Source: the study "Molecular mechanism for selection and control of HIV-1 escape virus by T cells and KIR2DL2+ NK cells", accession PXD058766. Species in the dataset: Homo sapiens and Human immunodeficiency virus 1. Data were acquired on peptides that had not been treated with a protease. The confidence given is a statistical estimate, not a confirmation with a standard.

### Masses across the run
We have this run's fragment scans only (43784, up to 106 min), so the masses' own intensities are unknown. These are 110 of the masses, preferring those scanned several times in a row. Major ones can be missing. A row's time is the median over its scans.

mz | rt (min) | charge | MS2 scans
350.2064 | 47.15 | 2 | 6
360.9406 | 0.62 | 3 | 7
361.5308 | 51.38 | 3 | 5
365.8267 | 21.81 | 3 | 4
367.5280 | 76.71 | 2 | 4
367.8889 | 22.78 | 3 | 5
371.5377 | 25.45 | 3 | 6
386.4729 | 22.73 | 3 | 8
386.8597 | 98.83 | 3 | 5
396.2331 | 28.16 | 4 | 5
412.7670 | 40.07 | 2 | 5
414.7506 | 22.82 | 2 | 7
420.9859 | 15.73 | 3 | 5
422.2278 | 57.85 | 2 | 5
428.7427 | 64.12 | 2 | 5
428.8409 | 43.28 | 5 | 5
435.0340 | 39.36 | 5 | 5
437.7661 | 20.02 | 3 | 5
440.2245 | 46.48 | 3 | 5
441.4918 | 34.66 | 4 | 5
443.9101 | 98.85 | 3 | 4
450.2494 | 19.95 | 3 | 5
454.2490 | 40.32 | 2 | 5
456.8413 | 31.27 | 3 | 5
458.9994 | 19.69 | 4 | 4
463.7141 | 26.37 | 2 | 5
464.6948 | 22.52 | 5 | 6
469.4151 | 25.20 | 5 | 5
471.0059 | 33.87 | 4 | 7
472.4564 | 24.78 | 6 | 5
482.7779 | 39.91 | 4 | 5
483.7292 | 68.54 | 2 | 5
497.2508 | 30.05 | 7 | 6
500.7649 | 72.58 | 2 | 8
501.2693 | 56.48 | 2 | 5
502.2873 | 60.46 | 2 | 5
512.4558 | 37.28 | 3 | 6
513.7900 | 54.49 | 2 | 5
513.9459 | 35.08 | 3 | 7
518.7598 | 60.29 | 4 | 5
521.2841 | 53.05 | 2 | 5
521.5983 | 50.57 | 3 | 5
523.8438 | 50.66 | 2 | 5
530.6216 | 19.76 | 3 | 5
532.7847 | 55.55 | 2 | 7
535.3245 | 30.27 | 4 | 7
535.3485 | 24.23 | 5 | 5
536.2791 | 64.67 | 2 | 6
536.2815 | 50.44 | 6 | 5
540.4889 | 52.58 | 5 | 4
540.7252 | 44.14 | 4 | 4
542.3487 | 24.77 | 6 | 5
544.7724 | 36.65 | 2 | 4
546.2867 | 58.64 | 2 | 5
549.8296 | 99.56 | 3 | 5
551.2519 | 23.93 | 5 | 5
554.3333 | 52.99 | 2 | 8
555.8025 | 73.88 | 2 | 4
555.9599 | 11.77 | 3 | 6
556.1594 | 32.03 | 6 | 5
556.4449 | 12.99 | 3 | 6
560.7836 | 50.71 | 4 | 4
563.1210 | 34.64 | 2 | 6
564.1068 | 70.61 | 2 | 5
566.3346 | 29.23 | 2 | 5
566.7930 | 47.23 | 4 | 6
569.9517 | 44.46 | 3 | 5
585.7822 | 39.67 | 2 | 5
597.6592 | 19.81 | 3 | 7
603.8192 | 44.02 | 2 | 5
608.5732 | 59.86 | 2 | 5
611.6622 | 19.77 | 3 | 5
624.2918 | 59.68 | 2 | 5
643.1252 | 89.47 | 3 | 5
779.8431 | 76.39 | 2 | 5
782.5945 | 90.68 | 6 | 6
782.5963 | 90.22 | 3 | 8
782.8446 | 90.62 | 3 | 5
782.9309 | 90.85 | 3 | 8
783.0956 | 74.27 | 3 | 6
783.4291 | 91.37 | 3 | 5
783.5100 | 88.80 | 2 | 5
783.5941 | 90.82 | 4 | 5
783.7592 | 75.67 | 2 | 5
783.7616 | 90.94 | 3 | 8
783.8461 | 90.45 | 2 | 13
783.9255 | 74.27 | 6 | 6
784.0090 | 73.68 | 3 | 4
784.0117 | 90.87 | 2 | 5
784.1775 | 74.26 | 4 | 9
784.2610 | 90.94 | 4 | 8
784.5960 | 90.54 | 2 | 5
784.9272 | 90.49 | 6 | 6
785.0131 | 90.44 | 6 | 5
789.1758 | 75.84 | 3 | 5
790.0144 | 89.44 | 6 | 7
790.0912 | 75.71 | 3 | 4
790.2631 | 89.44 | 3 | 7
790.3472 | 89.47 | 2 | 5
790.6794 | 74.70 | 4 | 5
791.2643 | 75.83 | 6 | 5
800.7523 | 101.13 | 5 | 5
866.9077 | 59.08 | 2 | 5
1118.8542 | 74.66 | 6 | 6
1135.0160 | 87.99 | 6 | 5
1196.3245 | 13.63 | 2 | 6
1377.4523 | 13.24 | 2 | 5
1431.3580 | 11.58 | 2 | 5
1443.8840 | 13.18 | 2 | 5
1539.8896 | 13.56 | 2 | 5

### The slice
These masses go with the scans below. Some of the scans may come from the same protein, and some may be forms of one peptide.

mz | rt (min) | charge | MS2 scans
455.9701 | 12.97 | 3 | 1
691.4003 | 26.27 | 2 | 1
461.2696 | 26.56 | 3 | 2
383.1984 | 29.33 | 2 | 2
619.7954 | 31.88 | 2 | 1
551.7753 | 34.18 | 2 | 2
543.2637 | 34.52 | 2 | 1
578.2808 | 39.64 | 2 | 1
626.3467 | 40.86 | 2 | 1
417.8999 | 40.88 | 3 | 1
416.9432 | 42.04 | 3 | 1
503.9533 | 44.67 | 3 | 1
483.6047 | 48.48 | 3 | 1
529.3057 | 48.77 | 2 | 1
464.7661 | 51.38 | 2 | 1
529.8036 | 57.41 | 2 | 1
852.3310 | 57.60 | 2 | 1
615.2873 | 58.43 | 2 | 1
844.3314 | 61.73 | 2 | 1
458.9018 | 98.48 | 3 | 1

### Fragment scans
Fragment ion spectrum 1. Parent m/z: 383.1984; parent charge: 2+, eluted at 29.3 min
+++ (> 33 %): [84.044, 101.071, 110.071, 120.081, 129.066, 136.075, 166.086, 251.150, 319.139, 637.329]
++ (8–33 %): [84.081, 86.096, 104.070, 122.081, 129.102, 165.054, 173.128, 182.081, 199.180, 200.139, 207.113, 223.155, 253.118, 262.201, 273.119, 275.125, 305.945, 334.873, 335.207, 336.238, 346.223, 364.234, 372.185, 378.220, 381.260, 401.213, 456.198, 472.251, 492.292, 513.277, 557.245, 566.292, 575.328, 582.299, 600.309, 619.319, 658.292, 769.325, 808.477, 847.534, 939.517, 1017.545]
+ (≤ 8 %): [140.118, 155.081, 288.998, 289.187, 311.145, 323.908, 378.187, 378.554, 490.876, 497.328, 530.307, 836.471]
Proposed peptide: GAAKAGGSF (prob. 0.99)
Peak identities:
immonium K-NH3 84.081
a2+ 101.071
immonium F 120.081
b2+ 129.066
y1+ 166.086
y2+ 253.118
int(AGGS) 273.119
b7+ 513.277
y6+ 566.292
b8-H2O+ 582.299
b8+ 600.309
y7-H2O+ 619.319
y7+ 637.329

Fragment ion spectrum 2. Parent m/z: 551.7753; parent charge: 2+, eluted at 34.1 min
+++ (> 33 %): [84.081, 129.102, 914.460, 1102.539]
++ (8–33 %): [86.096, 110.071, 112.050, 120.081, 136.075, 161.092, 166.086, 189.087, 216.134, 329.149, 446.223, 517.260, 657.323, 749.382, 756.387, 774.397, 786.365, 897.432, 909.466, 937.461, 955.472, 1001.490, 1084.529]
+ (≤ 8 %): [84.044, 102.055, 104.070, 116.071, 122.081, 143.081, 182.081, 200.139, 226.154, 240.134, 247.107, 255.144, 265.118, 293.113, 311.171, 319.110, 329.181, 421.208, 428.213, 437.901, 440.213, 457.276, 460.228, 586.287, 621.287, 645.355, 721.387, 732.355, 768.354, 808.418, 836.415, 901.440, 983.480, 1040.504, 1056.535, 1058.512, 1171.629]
Proposed peptide: TSKEAKEYF (prob. 0.99)
Peak identities:
immonium E-H2O 84.044
immonium K-NH3 84.081
immonium E 102.055
immonium F 120.081
immonium Y 136.075
a2+ 161.092
y1+ 166.086
b2+ 189.087
int(AK) 200.139
int(SK) 216.134
int(EY-CO) 265.118
int(EY) 293.113
int(KEA-H2O) 311.171
y2+ 329.149
int(KEA) 329.181
int(KEY) 421.208
b4-H2O+ 428.213
b4+ 446.223
int(KEAK) 457.276
b8-H2O++ 460.228
b5+ 517.260
y4+ 586.287
b6+ 645.355
y5+ 657.323
b7-H2O+ 756.387
y6-H2O+ 768.354
b7+ 774.397
y6+ 786.365
y7-NH3+ 897.432
a8+ 909.466
y7+ 914.460
b8+ 937.461
y8-H2O+ 983.480
y8+ 1001.490
parent+ 1102.539

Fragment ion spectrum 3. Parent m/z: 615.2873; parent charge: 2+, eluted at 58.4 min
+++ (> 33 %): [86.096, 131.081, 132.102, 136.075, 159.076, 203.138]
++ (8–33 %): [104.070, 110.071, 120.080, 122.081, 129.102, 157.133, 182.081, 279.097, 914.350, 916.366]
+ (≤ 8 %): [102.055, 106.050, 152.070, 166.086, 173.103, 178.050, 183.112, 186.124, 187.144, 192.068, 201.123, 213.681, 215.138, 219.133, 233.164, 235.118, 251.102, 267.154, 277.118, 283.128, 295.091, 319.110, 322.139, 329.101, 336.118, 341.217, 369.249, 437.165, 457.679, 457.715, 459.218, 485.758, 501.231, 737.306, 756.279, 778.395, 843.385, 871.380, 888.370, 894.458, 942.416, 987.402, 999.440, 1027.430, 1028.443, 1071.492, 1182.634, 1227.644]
Proposed peptide: no reliable match

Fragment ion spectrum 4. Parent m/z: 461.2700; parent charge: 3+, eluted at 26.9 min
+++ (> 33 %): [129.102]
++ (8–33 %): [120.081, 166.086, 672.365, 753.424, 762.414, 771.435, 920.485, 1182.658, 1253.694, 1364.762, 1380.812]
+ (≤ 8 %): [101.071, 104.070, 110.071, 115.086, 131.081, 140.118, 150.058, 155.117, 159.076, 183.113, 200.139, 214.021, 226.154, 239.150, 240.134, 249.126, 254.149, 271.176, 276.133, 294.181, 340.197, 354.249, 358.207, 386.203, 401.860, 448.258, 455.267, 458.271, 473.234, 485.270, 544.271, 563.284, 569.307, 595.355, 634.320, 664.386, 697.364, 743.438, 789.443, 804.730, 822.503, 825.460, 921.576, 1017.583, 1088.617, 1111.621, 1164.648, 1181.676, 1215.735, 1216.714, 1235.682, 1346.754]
Proposed peptide: KAAGTKKQFQKF (prob. 0.99)
Peak identities:
immonium Q 101.071
immonium F 120.081
y1+ 166.086
b2-NH3+ 183.113
b2+ 200.139
b3-NH3+ 254.149
b3+ 271.176
y2+ 294.181
parent-H2O+++ 455.267
y4+ 569.307
y5+ 697.364
y6+ 825.460
b10+ 1088.617
y9+ 1111.621
y10-H2O+ 1164.648
y10+ 1182.658
b11+ 1216.714
y11-H2O+ 1235.682
y11+ 1253.694
Looks chimeric with: SAKADAKVM/2 at m/z 460.75, with y1+ 150.058, b2+ 159.076, y2+ 249.126, b4+ 358.207, y4+ 448.258, b5+ 473.234, b6+ 544.271, y5+ 563.284, y6+ 634.320, b7+ 672.365, y7+ 762.414, b8+ 771.435

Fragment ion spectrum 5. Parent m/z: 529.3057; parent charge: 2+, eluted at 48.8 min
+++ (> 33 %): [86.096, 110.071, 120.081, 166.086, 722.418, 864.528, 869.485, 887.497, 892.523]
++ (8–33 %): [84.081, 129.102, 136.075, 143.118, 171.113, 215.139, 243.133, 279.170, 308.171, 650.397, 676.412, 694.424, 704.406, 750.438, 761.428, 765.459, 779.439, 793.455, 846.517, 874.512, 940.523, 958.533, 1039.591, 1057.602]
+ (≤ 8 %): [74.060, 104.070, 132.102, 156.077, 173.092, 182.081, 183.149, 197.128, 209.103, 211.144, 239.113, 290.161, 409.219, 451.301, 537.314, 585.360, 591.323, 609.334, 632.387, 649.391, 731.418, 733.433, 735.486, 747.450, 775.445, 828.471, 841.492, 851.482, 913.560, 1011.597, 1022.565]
Proposed peptide: VAHTKIELF (prob. 0.99)
Peak identities:
immonium T 74.060
immonium K-NH3 84.081
immonium L/I 86.096
immonium H 110.071
immonium F 120.081
a2+ 143.118
y1+ 166.086
b2+ 171.113
int(AH) 209.103
int(IE-CO) 215.139
int(HT) 239.113
int(IE) 243.133
y2+ 279.170
b3-H2O+ 290.161
b3+ 308.171
b4+ 409.219
b5+ 537.314
b6-H2O+ 632.387
y5+ 649.391
b6+ 650.397
y6+ 750.438
b7-H2O+ 761.428
b7+ 779.439
a8+ 864.528
y7-H2O+ 869.485
b8-H2O+ 874.512
y7+ 887.497
b8+ 892.523
y8-H2O+ 940.523
y8+ 958.533
parent+ 1057.602

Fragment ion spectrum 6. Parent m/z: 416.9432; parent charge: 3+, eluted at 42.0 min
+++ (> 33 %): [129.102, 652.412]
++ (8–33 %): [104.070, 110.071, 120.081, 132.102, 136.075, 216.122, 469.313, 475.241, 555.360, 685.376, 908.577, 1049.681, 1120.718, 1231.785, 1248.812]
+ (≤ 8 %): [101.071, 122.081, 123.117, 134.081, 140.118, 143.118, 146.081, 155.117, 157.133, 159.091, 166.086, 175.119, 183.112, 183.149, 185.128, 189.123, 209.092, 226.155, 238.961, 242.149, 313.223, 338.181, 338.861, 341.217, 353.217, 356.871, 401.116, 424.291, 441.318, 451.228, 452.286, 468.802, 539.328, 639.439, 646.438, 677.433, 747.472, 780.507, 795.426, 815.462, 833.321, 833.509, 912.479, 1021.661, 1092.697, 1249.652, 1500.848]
Proposed peptide: KAIGVKPPRGIL (prob. 0.99)
Peak identities:
y1+ 132.102
b2-NH3+ 183.112
b5-H2O++ 226.155
int(AIG) 242.149
b3+ 313.223
int(AIGV) 341.217
b4-NH3+ 353.217
a5+ 441.318
b5-NH3+ 452.286
y9++ 468.802
b5+ 469.313
y5+ 555.360
y6+ 652.412
b7-NH3+ 677.433
y7+ 780.507
y10+ 1049.681
y11+ 1120.718
parent+ 1248.812

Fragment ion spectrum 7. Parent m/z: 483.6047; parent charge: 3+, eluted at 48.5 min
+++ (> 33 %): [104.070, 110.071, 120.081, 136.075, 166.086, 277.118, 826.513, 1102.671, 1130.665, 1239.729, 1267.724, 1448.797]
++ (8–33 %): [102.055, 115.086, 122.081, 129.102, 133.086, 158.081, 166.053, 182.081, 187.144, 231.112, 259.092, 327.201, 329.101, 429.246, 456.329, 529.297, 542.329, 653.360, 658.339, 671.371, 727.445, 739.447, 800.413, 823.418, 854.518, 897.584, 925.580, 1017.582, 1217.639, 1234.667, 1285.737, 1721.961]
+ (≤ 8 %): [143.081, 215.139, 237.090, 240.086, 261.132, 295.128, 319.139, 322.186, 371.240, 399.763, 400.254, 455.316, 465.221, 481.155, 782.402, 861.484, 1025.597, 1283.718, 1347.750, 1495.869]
Proposed peptide: TIVIRRDYLHY (prob. 0.99)
Peak identities:
immonium H 110.071
immonium Y 136.075
y1+ 182.081
a2+ 187.144
b2+ 215.139
y2+ 319.139
b7+ 854.518
b8+ 1017.582
a9+ 1102.671
b9+ 1130.665
y9-NH3+ 1217.639
y9+ 1234.667
a10+ 1239.729
b10+ 1267.724
y10+ 1347.750
parent+ 1448.797

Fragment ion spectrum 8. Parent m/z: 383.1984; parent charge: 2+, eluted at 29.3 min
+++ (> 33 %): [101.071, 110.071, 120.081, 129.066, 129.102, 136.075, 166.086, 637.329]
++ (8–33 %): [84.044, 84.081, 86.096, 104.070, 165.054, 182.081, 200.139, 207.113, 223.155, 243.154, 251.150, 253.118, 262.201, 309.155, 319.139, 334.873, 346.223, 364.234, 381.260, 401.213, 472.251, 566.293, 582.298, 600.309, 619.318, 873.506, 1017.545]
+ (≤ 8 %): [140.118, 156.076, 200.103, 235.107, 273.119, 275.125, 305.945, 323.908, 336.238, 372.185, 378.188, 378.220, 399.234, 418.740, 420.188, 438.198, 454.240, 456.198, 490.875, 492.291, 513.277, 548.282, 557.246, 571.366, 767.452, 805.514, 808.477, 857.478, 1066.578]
The same precursor as scan 1 and at about the same time. Shared peaks include scan 1's b2+, b7+, b8+, y1+, y2+, y6+ and y7+.
Proposed peptide: GAAKAGGSF (prob. 0.99)
Peak identities:
immonium K-NH3 84.081
a2+ 101.071
immonium F 120.081
b2+ 129.066
y1+ 166.086
b3+ 200.103
int(AK) 200.139
y2-H2O+ 235.107
y2+ 253.118
int(AGGS) 273.119
b5+ 399.234
y5-H2O+ 420.188
y5+ 438.198
b7+ 513.277
y6-H2O+ 548.282
y6+ 566.293
b8-H2O+ 582.298
b8+ 600.309
y7-H2O+ 619.318
y7+ 637.329

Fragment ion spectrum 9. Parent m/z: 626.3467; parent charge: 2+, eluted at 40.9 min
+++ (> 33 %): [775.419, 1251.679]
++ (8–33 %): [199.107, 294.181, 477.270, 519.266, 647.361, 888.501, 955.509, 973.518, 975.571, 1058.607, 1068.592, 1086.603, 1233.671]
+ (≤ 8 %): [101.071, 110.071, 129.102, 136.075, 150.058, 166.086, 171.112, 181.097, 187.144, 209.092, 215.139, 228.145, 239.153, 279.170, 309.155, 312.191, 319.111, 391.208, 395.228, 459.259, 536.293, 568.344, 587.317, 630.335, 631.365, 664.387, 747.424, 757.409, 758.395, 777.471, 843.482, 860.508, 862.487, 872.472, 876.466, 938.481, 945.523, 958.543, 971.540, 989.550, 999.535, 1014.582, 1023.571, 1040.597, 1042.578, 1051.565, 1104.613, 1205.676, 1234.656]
Proposed peptide: RAYQKQPTIF (prob. 0.99)
Peak identities:
immonium Q 101.071
immonium Y 136.075
y1+ 166.086
int(PT-CO) 171.112
int(PT-H2O) 181.097
int(TI-CO) 187.144
int(PT) 199.107
int(TI) 215.139
b2+ 228.145
y2+ 279.170
int(PTI-H2O) 294.181
int(PTI) 312.191
b3+ 391.208
y4-H2O+ 459.259
y4+ 477.270
b4+ 519.266
y5-H2O+ 587.317
b5-NH3+ 630.335
b5+ 647.361
a6+ 747.424
b6-H2O+ 757.409
b6-NH3+ 758.395
b6+ 775.419
b7+ 872.472
a8+ 945.523
b8-H2O+ 955.509
b8+ 973.518
a9+ 1058.607
b9-H2O+ 1068.592
b9+ 1086.603
parent+ 1251.679

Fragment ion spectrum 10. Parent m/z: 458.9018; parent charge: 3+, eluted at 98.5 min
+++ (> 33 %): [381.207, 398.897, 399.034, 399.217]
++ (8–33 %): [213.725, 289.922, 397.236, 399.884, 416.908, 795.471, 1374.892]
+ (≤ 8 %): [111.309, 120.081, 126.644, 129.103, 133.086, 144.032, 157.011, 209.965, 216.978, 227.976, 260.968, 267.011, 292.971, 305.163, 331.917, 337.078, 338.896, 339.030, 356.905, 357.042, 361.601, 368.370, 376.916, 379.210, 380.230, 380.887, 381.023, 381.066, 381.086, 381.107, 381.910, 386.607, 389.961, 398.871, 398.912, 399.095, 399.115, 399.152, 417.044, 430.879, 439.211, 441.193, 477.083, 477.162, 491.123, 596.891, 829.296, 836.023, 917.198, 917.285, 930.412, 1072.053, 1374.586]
Proposed peptide: no peptide assigned

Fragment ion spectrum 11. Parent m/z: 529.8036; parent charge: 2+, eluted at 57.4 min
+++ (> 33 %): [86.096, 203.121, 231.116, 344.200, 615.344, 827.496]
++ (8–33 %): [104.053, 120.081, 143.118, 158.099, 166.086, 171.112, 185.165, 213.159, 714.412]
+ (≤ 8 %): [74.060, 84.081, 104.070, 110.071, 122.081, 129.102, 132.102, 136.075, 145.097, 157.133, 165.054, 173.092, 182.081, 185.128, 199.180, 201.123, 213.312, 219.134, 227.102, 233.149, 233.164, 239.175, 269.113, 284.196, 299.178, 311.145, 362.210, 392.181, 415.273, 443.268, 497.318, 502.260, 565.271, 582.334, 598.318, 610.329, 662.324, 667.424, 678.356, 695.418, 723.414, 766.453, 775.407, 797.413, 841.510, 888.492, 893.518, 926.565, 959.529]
Proposed peptide: VAILRNPEF (prob. 0.99)
Peak identities:
immonium L/I 86.096
immonium F 120.081
a2+ 143.118
y1+ 166.086
b2+ 171.112
b3+ 284.196
y3+ 392.181
int(ILRN) 497.318
y5+ 662.324
b6+ 667.424
y6+ 775.407
y7+ 888.492
b8+ 893.518
y8+ 959.529

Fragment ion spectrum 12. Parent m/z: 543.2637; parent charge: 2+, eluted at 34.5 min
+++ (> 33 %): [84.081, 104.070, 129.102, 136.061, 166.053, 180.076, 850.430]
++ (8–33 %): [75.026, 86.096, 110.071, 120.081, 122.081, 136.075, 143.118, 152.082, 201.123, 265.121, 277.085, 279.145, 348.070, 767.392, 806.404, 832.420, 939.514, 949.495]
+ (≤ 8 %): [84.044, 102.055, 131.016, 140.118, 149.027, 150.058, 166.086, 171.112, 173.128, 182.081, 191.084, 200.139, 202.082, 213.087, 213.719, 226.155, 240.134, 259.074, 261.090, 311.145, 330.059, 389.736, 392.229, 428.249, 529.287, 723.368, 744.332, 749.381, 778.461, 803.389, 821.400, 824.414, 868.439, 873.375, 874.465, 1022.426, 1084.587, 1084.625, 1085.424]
Proposed peptide: VAKEYETVM(+15.99) (prob. 0.95)
Peak identities:
immonium E-H2O 84.044
immonium K-NH3 84.081
immonium E 102.055
immonium Y 136.075
a2+ 143.118
y1+ 166.053
b2+ 171.112
y2-CH4SO+ 201.123
y2+ 265.121
b4+ 428.249
b7-H2O+ 803.389
b7+ 821.400

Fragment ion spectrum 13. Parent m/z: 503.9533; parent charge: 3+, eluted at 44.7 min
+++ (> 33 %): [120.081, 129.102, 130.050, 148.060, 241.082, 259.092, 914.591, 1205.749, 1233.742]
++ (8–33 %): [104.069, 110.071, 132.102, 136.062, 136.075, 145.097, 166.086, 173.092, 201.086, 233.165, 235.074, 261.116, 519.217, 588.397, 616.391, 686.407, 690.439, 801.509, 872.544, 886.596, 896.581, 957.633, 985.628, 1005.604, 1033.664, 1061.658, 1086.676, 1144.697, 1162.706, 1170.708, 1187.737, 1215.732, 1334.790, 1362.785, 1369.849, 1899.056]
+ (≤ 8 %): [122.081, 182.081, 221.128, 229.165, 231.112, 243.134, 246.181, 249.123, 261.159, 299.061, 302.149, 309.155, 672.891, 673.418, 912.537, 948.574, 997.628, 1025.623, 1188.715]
Proposed peptide: AKRFIGKIFTAEE (prob. 0.99)
Peak identities:
immonium F 120.081
y1-H2O+ 130.050
int(TA-CO) 145.097
y1+ 148.060
int(TA) 173.092
int(AE) 201.086
int(FT-CO) 221.128
int(FT-H2O) 231.112
int(FI-CO) 233.165
int(FT) 249.123
y2-H2O+ 259.092
int(FI) 261.159
a5+ 588.397
b5+ 616.391
b12-H2O++ 672.891
b6+ 673.418
b7+ 801.509
a8+ 886.596
b8-H2O+ 896.581
b8+ 914.591
a9+ 1033.664
b9+ 1061.658
b10-H2O+ 1144.697
b10+ 1162.706
a11+ 1205.749
b11-H2O+ 1215.732
b11+ 1233.742
a12+ 1334.790
b12+ 1362.785

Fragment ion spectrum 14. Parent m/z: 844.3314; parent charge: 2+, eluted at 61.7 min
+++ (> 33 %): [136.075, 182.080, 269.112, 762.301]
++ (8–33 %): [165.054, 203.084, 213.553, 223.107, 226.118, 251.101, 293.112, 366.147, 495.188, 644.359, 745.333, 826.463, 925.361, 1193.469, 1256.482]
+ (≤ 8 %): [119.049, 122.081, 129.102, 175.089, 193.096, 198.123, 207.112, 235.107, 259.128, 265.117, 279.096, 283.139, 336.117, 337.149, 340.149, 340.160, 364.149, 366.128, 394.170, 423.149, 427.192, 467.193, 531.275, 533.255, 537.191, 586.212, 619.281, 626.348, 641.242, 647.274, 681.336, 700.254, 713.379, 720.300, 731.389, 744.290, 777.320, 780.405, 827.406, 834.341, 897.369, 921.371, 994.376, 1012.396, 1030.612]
Proposed peptide: MAYEPQGGSGYDYSY (prob. 0.99)
Peak identities:
immonium Y 136.075
a2+ 175.089
y1+ 182.080
int(PQ-CO) 198.123
b2+ 203.084
int(AY-CO) 207.112
int(PQ) 226.118
int(AY) 235.107
y2-H2O+ 251.101
int(YE-CO) 265.117
y2+ 269.112
int(YD) 279.096
int(PQG) 283.139
int(YE) 293.112
int(GYD) 336.117
int(PQGG) 340.160
int(AYE) 364.149
int(DYS) 366.128
b3+ 366.147
int(SGYD) 423.149
int(PQGGS) 427.192
a4+ 467.193
b4+ 495.188
b6+ 720.300
b7+ 777.320
b8+ 834.341
b9+ 921.371
y11+ 1193.469
b12+ 1256.482

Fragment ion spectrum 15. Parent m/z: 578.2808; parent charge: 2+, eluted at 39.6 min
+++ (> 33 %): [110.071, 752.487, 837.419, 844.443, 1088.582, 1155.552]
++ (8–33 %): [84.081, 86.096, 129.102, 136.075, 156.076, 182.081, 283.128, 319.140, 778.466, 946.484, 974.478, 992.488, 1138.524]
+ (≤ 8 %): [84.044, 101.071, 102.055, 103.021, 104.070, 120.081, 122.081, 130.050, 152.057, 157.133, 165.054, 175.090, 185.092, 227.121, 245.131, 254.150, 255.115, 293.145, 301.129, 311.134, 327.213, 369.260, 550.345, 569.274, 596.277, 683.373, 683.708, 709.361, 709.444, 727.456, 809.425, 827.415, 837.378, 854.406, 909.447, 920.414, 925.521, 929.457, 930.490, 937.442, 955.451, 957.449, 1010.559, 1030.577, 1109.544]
Proposed peptide: (-17.03)-QAQERLQHY (prob. 0.99)
Peak identities:
a1+ 84.044
immonium L/I 86.096
immonium Q 101.071
immonium E 102.055
immonium H 110.071
immonium Y 136.075
y1+ 182.081
y2-H2O+ 301.129
b3+ 311.134
y2+ 319.140
parent-H2O++ 569.274
b5+ 596.277
b6+ 709.361
a7+ 809.425
y6-H2O+ 827.415
b7+ 837.419
a8+ 946.484
b8-NH3+ 957.449
b8+ 974.478
parent+ 1155.552

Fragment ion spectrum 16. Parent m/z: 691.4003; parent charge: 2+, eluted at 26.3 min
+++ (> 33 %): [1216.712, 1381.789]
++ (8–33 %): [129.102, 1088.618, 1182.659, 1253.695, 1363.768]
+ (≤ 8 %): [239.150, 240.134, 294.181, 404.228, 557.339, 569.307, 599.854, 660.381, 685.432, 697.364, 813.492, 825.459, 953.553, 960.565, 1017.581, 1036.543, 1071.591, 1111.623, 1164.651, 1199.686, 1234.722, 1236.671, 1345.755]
The same neutral mass as scan 4, in a different charge state. The peaks in common include scan 4's b11+, y2+, y4+, y5+, y6+, y9+, y10+ and y11+.
Proposed peptide: KAAGTKKQFQKF (prob. 0.99)
Peak identities:
y2+ 294.181
y3-H2O+ 404.228
b6+ 557.339
y4+ 569.307
b11-H2O++ 599.854
b7+ 685.432
y5+ 697.364
b8+ 813.492
y6+ 825.459
y7+ 953.553
b9+ 960.565
b10-NH3+ 1071.591
b10+ 1088.618
y9+ 1111.623
y10-H2O+ 1164.651
y10+ 1182.659
b11-NH3+ 1199.686
b11+ 1216.712
y11-NH3+ 1236.671
y11+ 1253.695
parent+ 1381.789

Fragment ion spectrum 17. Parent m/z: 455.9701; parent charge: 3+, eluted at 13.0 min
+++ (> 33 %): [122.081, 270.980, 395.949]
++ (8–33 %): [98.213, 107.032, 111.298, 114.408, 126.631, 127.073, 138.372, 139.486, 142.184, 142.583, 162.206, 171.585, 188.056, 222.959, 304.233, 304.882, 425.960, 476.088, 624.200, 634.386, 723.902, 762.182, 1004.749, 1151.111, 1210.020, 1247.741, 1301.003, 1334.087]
Proposed peptide: unidentified

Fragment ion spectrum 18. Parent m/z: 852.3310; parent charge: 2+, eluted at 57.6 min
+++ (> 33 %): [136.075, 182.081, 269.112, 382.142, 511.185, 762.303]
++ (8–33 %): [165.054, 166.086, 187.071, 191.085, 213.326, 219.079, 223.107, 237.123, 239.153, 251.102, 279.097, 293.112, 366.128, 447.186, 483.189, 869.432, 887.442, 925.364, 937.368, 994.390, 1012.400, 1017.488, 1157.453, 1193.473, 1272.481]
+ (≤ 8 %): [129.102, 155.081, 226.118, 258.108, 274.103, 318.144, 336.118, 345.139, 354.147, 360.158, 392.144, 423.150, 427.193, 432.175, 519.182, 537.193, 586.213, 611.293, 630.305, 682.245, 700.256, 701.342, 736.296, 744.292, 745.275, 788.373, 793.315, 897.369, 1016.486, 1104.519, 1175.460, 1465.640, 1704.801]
Against scan 14, this peptide measures about 16.00 Da heavier. Shared peaks include that scan's y1+, y2+ and y11+. Moved by the same mass: that scan's b2+ to 219.079, b3+ to 382.142, b4+ to 511.185, b6+ to 736.296, b7+ to 793.315.
Proposed peptide: M(+15.99)AYEPQGGSGYDYSY (prob. 0.99)
Peak identities:
immonium Y 136.075
b2-CH4SO+ 155.081
y1+ 182.081
a2+ 191.085
b2+ 219.079
int(PQ) 226.118
y2-H2O+ 251.102
y2+ 269.112
int(YD) 279.097
int(YE) 293.112
b3-CH4SO+ 318.144
int(GYD) 336.118
a3+ 354.147
int(DYS) 366.128
b3+ 382.142
int(SGYD) 423.150
int(PQGGS) 427.193
y3+ 432.175
b4-CH4SO+ 447.186
a4+ 483.189
b4+ 511.185
b6+ 736.296
b7+ 793.315
b9+ 937.368
b10+ 994.390
b11+ 1157.453
y11-H2O+ 1175.460
y11+ 1193.473
b12+ 1272.481

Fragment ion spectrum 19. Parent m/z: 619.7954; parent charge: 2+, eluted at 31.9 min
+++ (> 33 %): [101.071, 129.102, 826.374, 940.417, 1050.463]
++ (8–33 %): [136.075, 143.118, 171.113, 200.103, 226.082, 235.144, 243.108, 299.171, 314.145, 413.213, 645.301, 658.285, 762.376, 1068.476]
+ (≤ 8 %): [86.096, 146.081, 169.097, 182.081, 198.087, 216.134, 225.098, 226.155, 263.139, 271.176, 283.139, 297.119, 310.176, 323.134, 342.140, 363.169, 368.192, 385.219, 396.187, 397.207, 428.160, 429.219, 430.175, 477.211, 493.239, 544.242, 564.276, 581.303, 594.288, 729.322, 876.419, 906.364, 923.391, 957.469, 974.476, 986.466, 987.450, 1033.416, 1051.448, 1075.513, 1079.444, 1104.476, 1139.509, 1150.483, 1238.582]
Proposed peptide: VAQNPANM(+15.99)SKY (prob. 0.99)
Peak identities:
immonium Q 101.071
immonium Y 136.075
a2+ 143.118
int(PA) 169.097
b2+ 171.113
y1+ 182.081
int(AQ) 200.103
int(SK) 216.134
int(QN) 243.108
a3+ 271.176
int(NPA) 283.139
b3+ 299.171
y2+ 310.176
int(AQN) 314.145
int(M(+15.99)SK) 363.169
a4+ 385.219
b4-NH3+ 396.187
y3+ 397.207
b4+ 413.213
int(PANM(+15.99)) 430.175
int(NM(+15.99)SK) 477.211
b5-NH3+ 493.239
y4+ 544.242
b6-NH3+ 564.276
b6+ 581.303
y5-CH4SO+ 594.288
int(PANM(+15.99)SK) 645.301
y5+ 658.285
y6+ 729.322
y7-CH4SO+ 762.376
y7+ 826.374
y8-CH4SO+ 876.419
y8-NH3+ 923.391
y8+ 940.417
y9-H2O+ 1050.463
y9-NH3+ 1051.448
y9+ 1068.476
y10-CH4SO+ 1075.513
y10+ 1139.509
parent+ 1238.582

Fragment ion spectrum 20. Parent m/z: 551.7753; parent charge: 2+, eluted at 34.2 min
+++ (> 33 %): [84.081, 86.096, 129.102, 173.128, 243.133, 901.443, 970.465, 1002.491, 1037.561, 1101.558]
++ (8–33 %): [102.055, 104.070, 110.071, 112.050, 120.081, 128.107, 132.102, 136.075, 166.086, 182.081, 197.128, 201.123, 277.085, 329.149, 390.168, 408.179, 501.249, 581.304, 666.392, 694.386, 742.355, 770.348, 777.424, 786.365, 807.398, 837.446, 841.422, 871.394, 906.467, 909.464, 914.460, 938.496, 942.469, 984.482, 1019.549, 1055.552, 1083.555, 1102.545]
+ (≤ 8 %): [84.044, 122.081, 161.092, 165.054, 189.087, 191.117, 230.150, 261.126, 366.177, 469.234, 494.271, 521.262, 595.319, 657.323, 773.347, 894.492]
Same precursor as scan 2 and at about the same time. Recurring here: scan 2's b2+, y1+, y2+, y5+, y6+ and y7+.
Proposed peptide: TSKEAKEYF (prob. 0.90)
Peak identities:
immonium E-H2O 84.044
immonium K-NH3 84.081
immonium E 102.055
immonium F 120.081
immonium Y 136.075
a2+ 161.092
y1+ 166.086
b2+ 189.087
y2+ 329.149
b8++ 469.234
y8++ 501.249
y5+ 657.323
y6+ 786.365
y7+ 914.460
parent+ 1102.545

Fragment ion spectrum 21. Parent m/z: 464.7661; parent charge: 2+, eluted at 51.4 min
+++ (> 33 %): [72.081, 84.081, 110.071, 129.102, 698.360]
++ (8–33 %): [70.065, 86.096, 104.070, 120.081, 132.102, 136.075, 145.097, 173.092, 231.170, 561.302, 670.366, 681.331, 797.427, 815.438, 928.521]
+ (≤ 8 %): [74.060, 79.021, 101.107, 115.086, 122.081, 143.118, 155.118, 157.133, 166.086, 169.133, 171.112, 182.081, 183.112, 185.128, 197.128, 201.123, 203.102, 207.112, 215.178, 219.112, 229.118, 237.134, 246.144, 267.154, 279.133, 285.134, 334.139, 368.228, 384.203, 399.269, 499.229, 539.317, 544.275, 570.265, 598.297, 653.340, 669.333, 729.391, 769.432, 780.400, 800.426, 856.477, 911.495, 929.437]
Proposed peptide: KADVFHVL (prob. 0.99)
Peak identities:
immonium V 72.081
immonium K-NH3 84.081
immonium L/I 86.096
a1+ 101.107
immonium H 110.071
immonium F 120.081
y1+ 132.102
b2-NH3+ 183.112
y2+ 231.170
int(HV) 237.134
int(FH) 285.134
y3+ 368.228
int(VFH) 384.203
int(DVFH) 499.229
b5-NH3+ 544.275
b5+ 561.302
a6+ 670.366
b6-NH3+ 681.331
b6+ 698.360
y6+ 729.391
a7+ 769.432
b7-NH3+ 780.400
b7+ 797.427
y7+ 800.426
parent+ 928.521

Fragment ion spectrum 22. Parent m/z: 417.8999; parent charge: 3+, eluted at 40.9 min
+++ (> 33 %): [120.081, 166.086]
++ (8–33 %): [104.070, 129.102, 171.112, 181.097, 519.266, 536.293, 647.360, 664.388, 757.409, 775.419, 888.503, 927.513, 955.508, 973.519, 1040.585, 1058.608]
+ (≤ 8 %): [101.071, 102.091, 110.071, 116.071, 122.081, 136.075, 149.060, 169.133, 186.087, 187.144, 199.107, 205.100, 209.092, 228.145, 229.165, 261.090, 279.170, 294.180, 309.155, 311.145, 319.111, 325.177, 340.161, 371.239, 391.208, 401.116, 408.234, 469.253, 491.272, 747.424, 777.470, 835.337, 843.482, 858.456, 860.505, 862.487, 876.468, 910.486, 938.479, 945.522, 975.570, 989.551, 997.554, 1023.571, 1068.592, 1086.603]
The same neutral mass as scan 9, in a different charge state and at about the same time. The peaks in common include scan 9's b3+, b4+, b5+, b6+, b8+, b9+, y1+ and y2+.
Proposed peptide: RAYQKQPTIF (prob. 0.99)
Peak identities:
immonium Q 101.071
immonium F 120.081
immonium Y 136.075
y1+ 166.086
int(PT-CO) 171.112
int(PT-H2O) 181.097
int(PT) 199.107
b2+ 228.145
y2+ 279.170
b3+ 391.208
a4+ 491.272
b4+ 519.266
b5+ 647.360
a6+ 747.424
b6-H2O+ 757.409
b6+ 775.419
a8+ 945.522
b8-H2O+ 955.508
b8+ 973.519
a9+ 1058.608
b9-H2O+ 1068.592
b9+ 1086.603

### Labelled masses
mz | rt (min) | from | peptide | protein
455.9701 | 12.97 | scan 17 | unknown | -
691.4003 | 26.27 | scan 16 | KAAGTKKQFQKF | RPS11
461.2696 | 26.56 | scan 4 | KAAGTKKQFQKF | RPS11
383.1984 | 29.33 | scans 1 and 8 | GAAKAGGSF | SYNGR2
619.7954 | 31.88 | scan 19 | VAQNPANM(+15.99)SKY | ST13P5 (or a close relative)
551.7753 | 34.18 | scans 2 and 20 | TSKEAKEYF | TOP2A
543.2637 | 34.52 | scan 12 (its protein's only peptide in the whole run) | VAKEYETVM(+15.99) | CSTF3 (rests on one peptide)
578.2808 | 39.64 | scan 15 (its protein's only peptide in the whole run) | (-17.03)-QAQERLQHY | IQCB1 (rests on one peptide)
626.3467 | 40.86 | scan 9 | RAYQKQPTIF | RPS11
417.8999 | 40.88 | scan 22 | RAYQKQPTIF | RPS11
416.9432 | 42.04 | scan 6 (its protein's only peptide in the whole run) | KAIGVKPPRGIL | VCP (rests on one peptide)
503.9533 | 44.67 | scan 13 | AKRFIGKIFTAEE | HSPA13
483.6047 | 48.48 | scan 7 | TIVIRRDYLHY | RPS11
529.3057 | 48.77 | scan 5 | VAHTKIELF | USP9X
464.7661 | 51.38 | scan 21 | KADVFHVL | HSPA13
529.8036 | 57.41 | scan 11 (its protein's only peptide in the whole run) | VAILRNPEF | PAPSS1 (rests on one peptide)
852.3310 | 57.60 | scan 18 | M(+15.99)AYEPQGGSGYDYSY | HNRNPK
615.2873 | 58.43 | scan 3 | unknown | -
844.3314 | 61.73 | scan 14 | MAYEPQGGSGYDYSY | HNRNPK
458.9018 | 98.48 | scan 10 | unknown | -

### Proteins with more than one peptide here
- Scans 4, 7, 9, 16 and 22: 3 peptides of Small ribosomal subunit protein uS17 (RPS11, P62280). These scans cover residues 8-17, 85-95 and 147-158 of its 158 residues.
- Scans 13 and 21: 2 peptides of Heat shock 70 kDa protein 13 (HSPA13, P48723). These scans cover residues 99-111 and 215-222 of its 471 residues.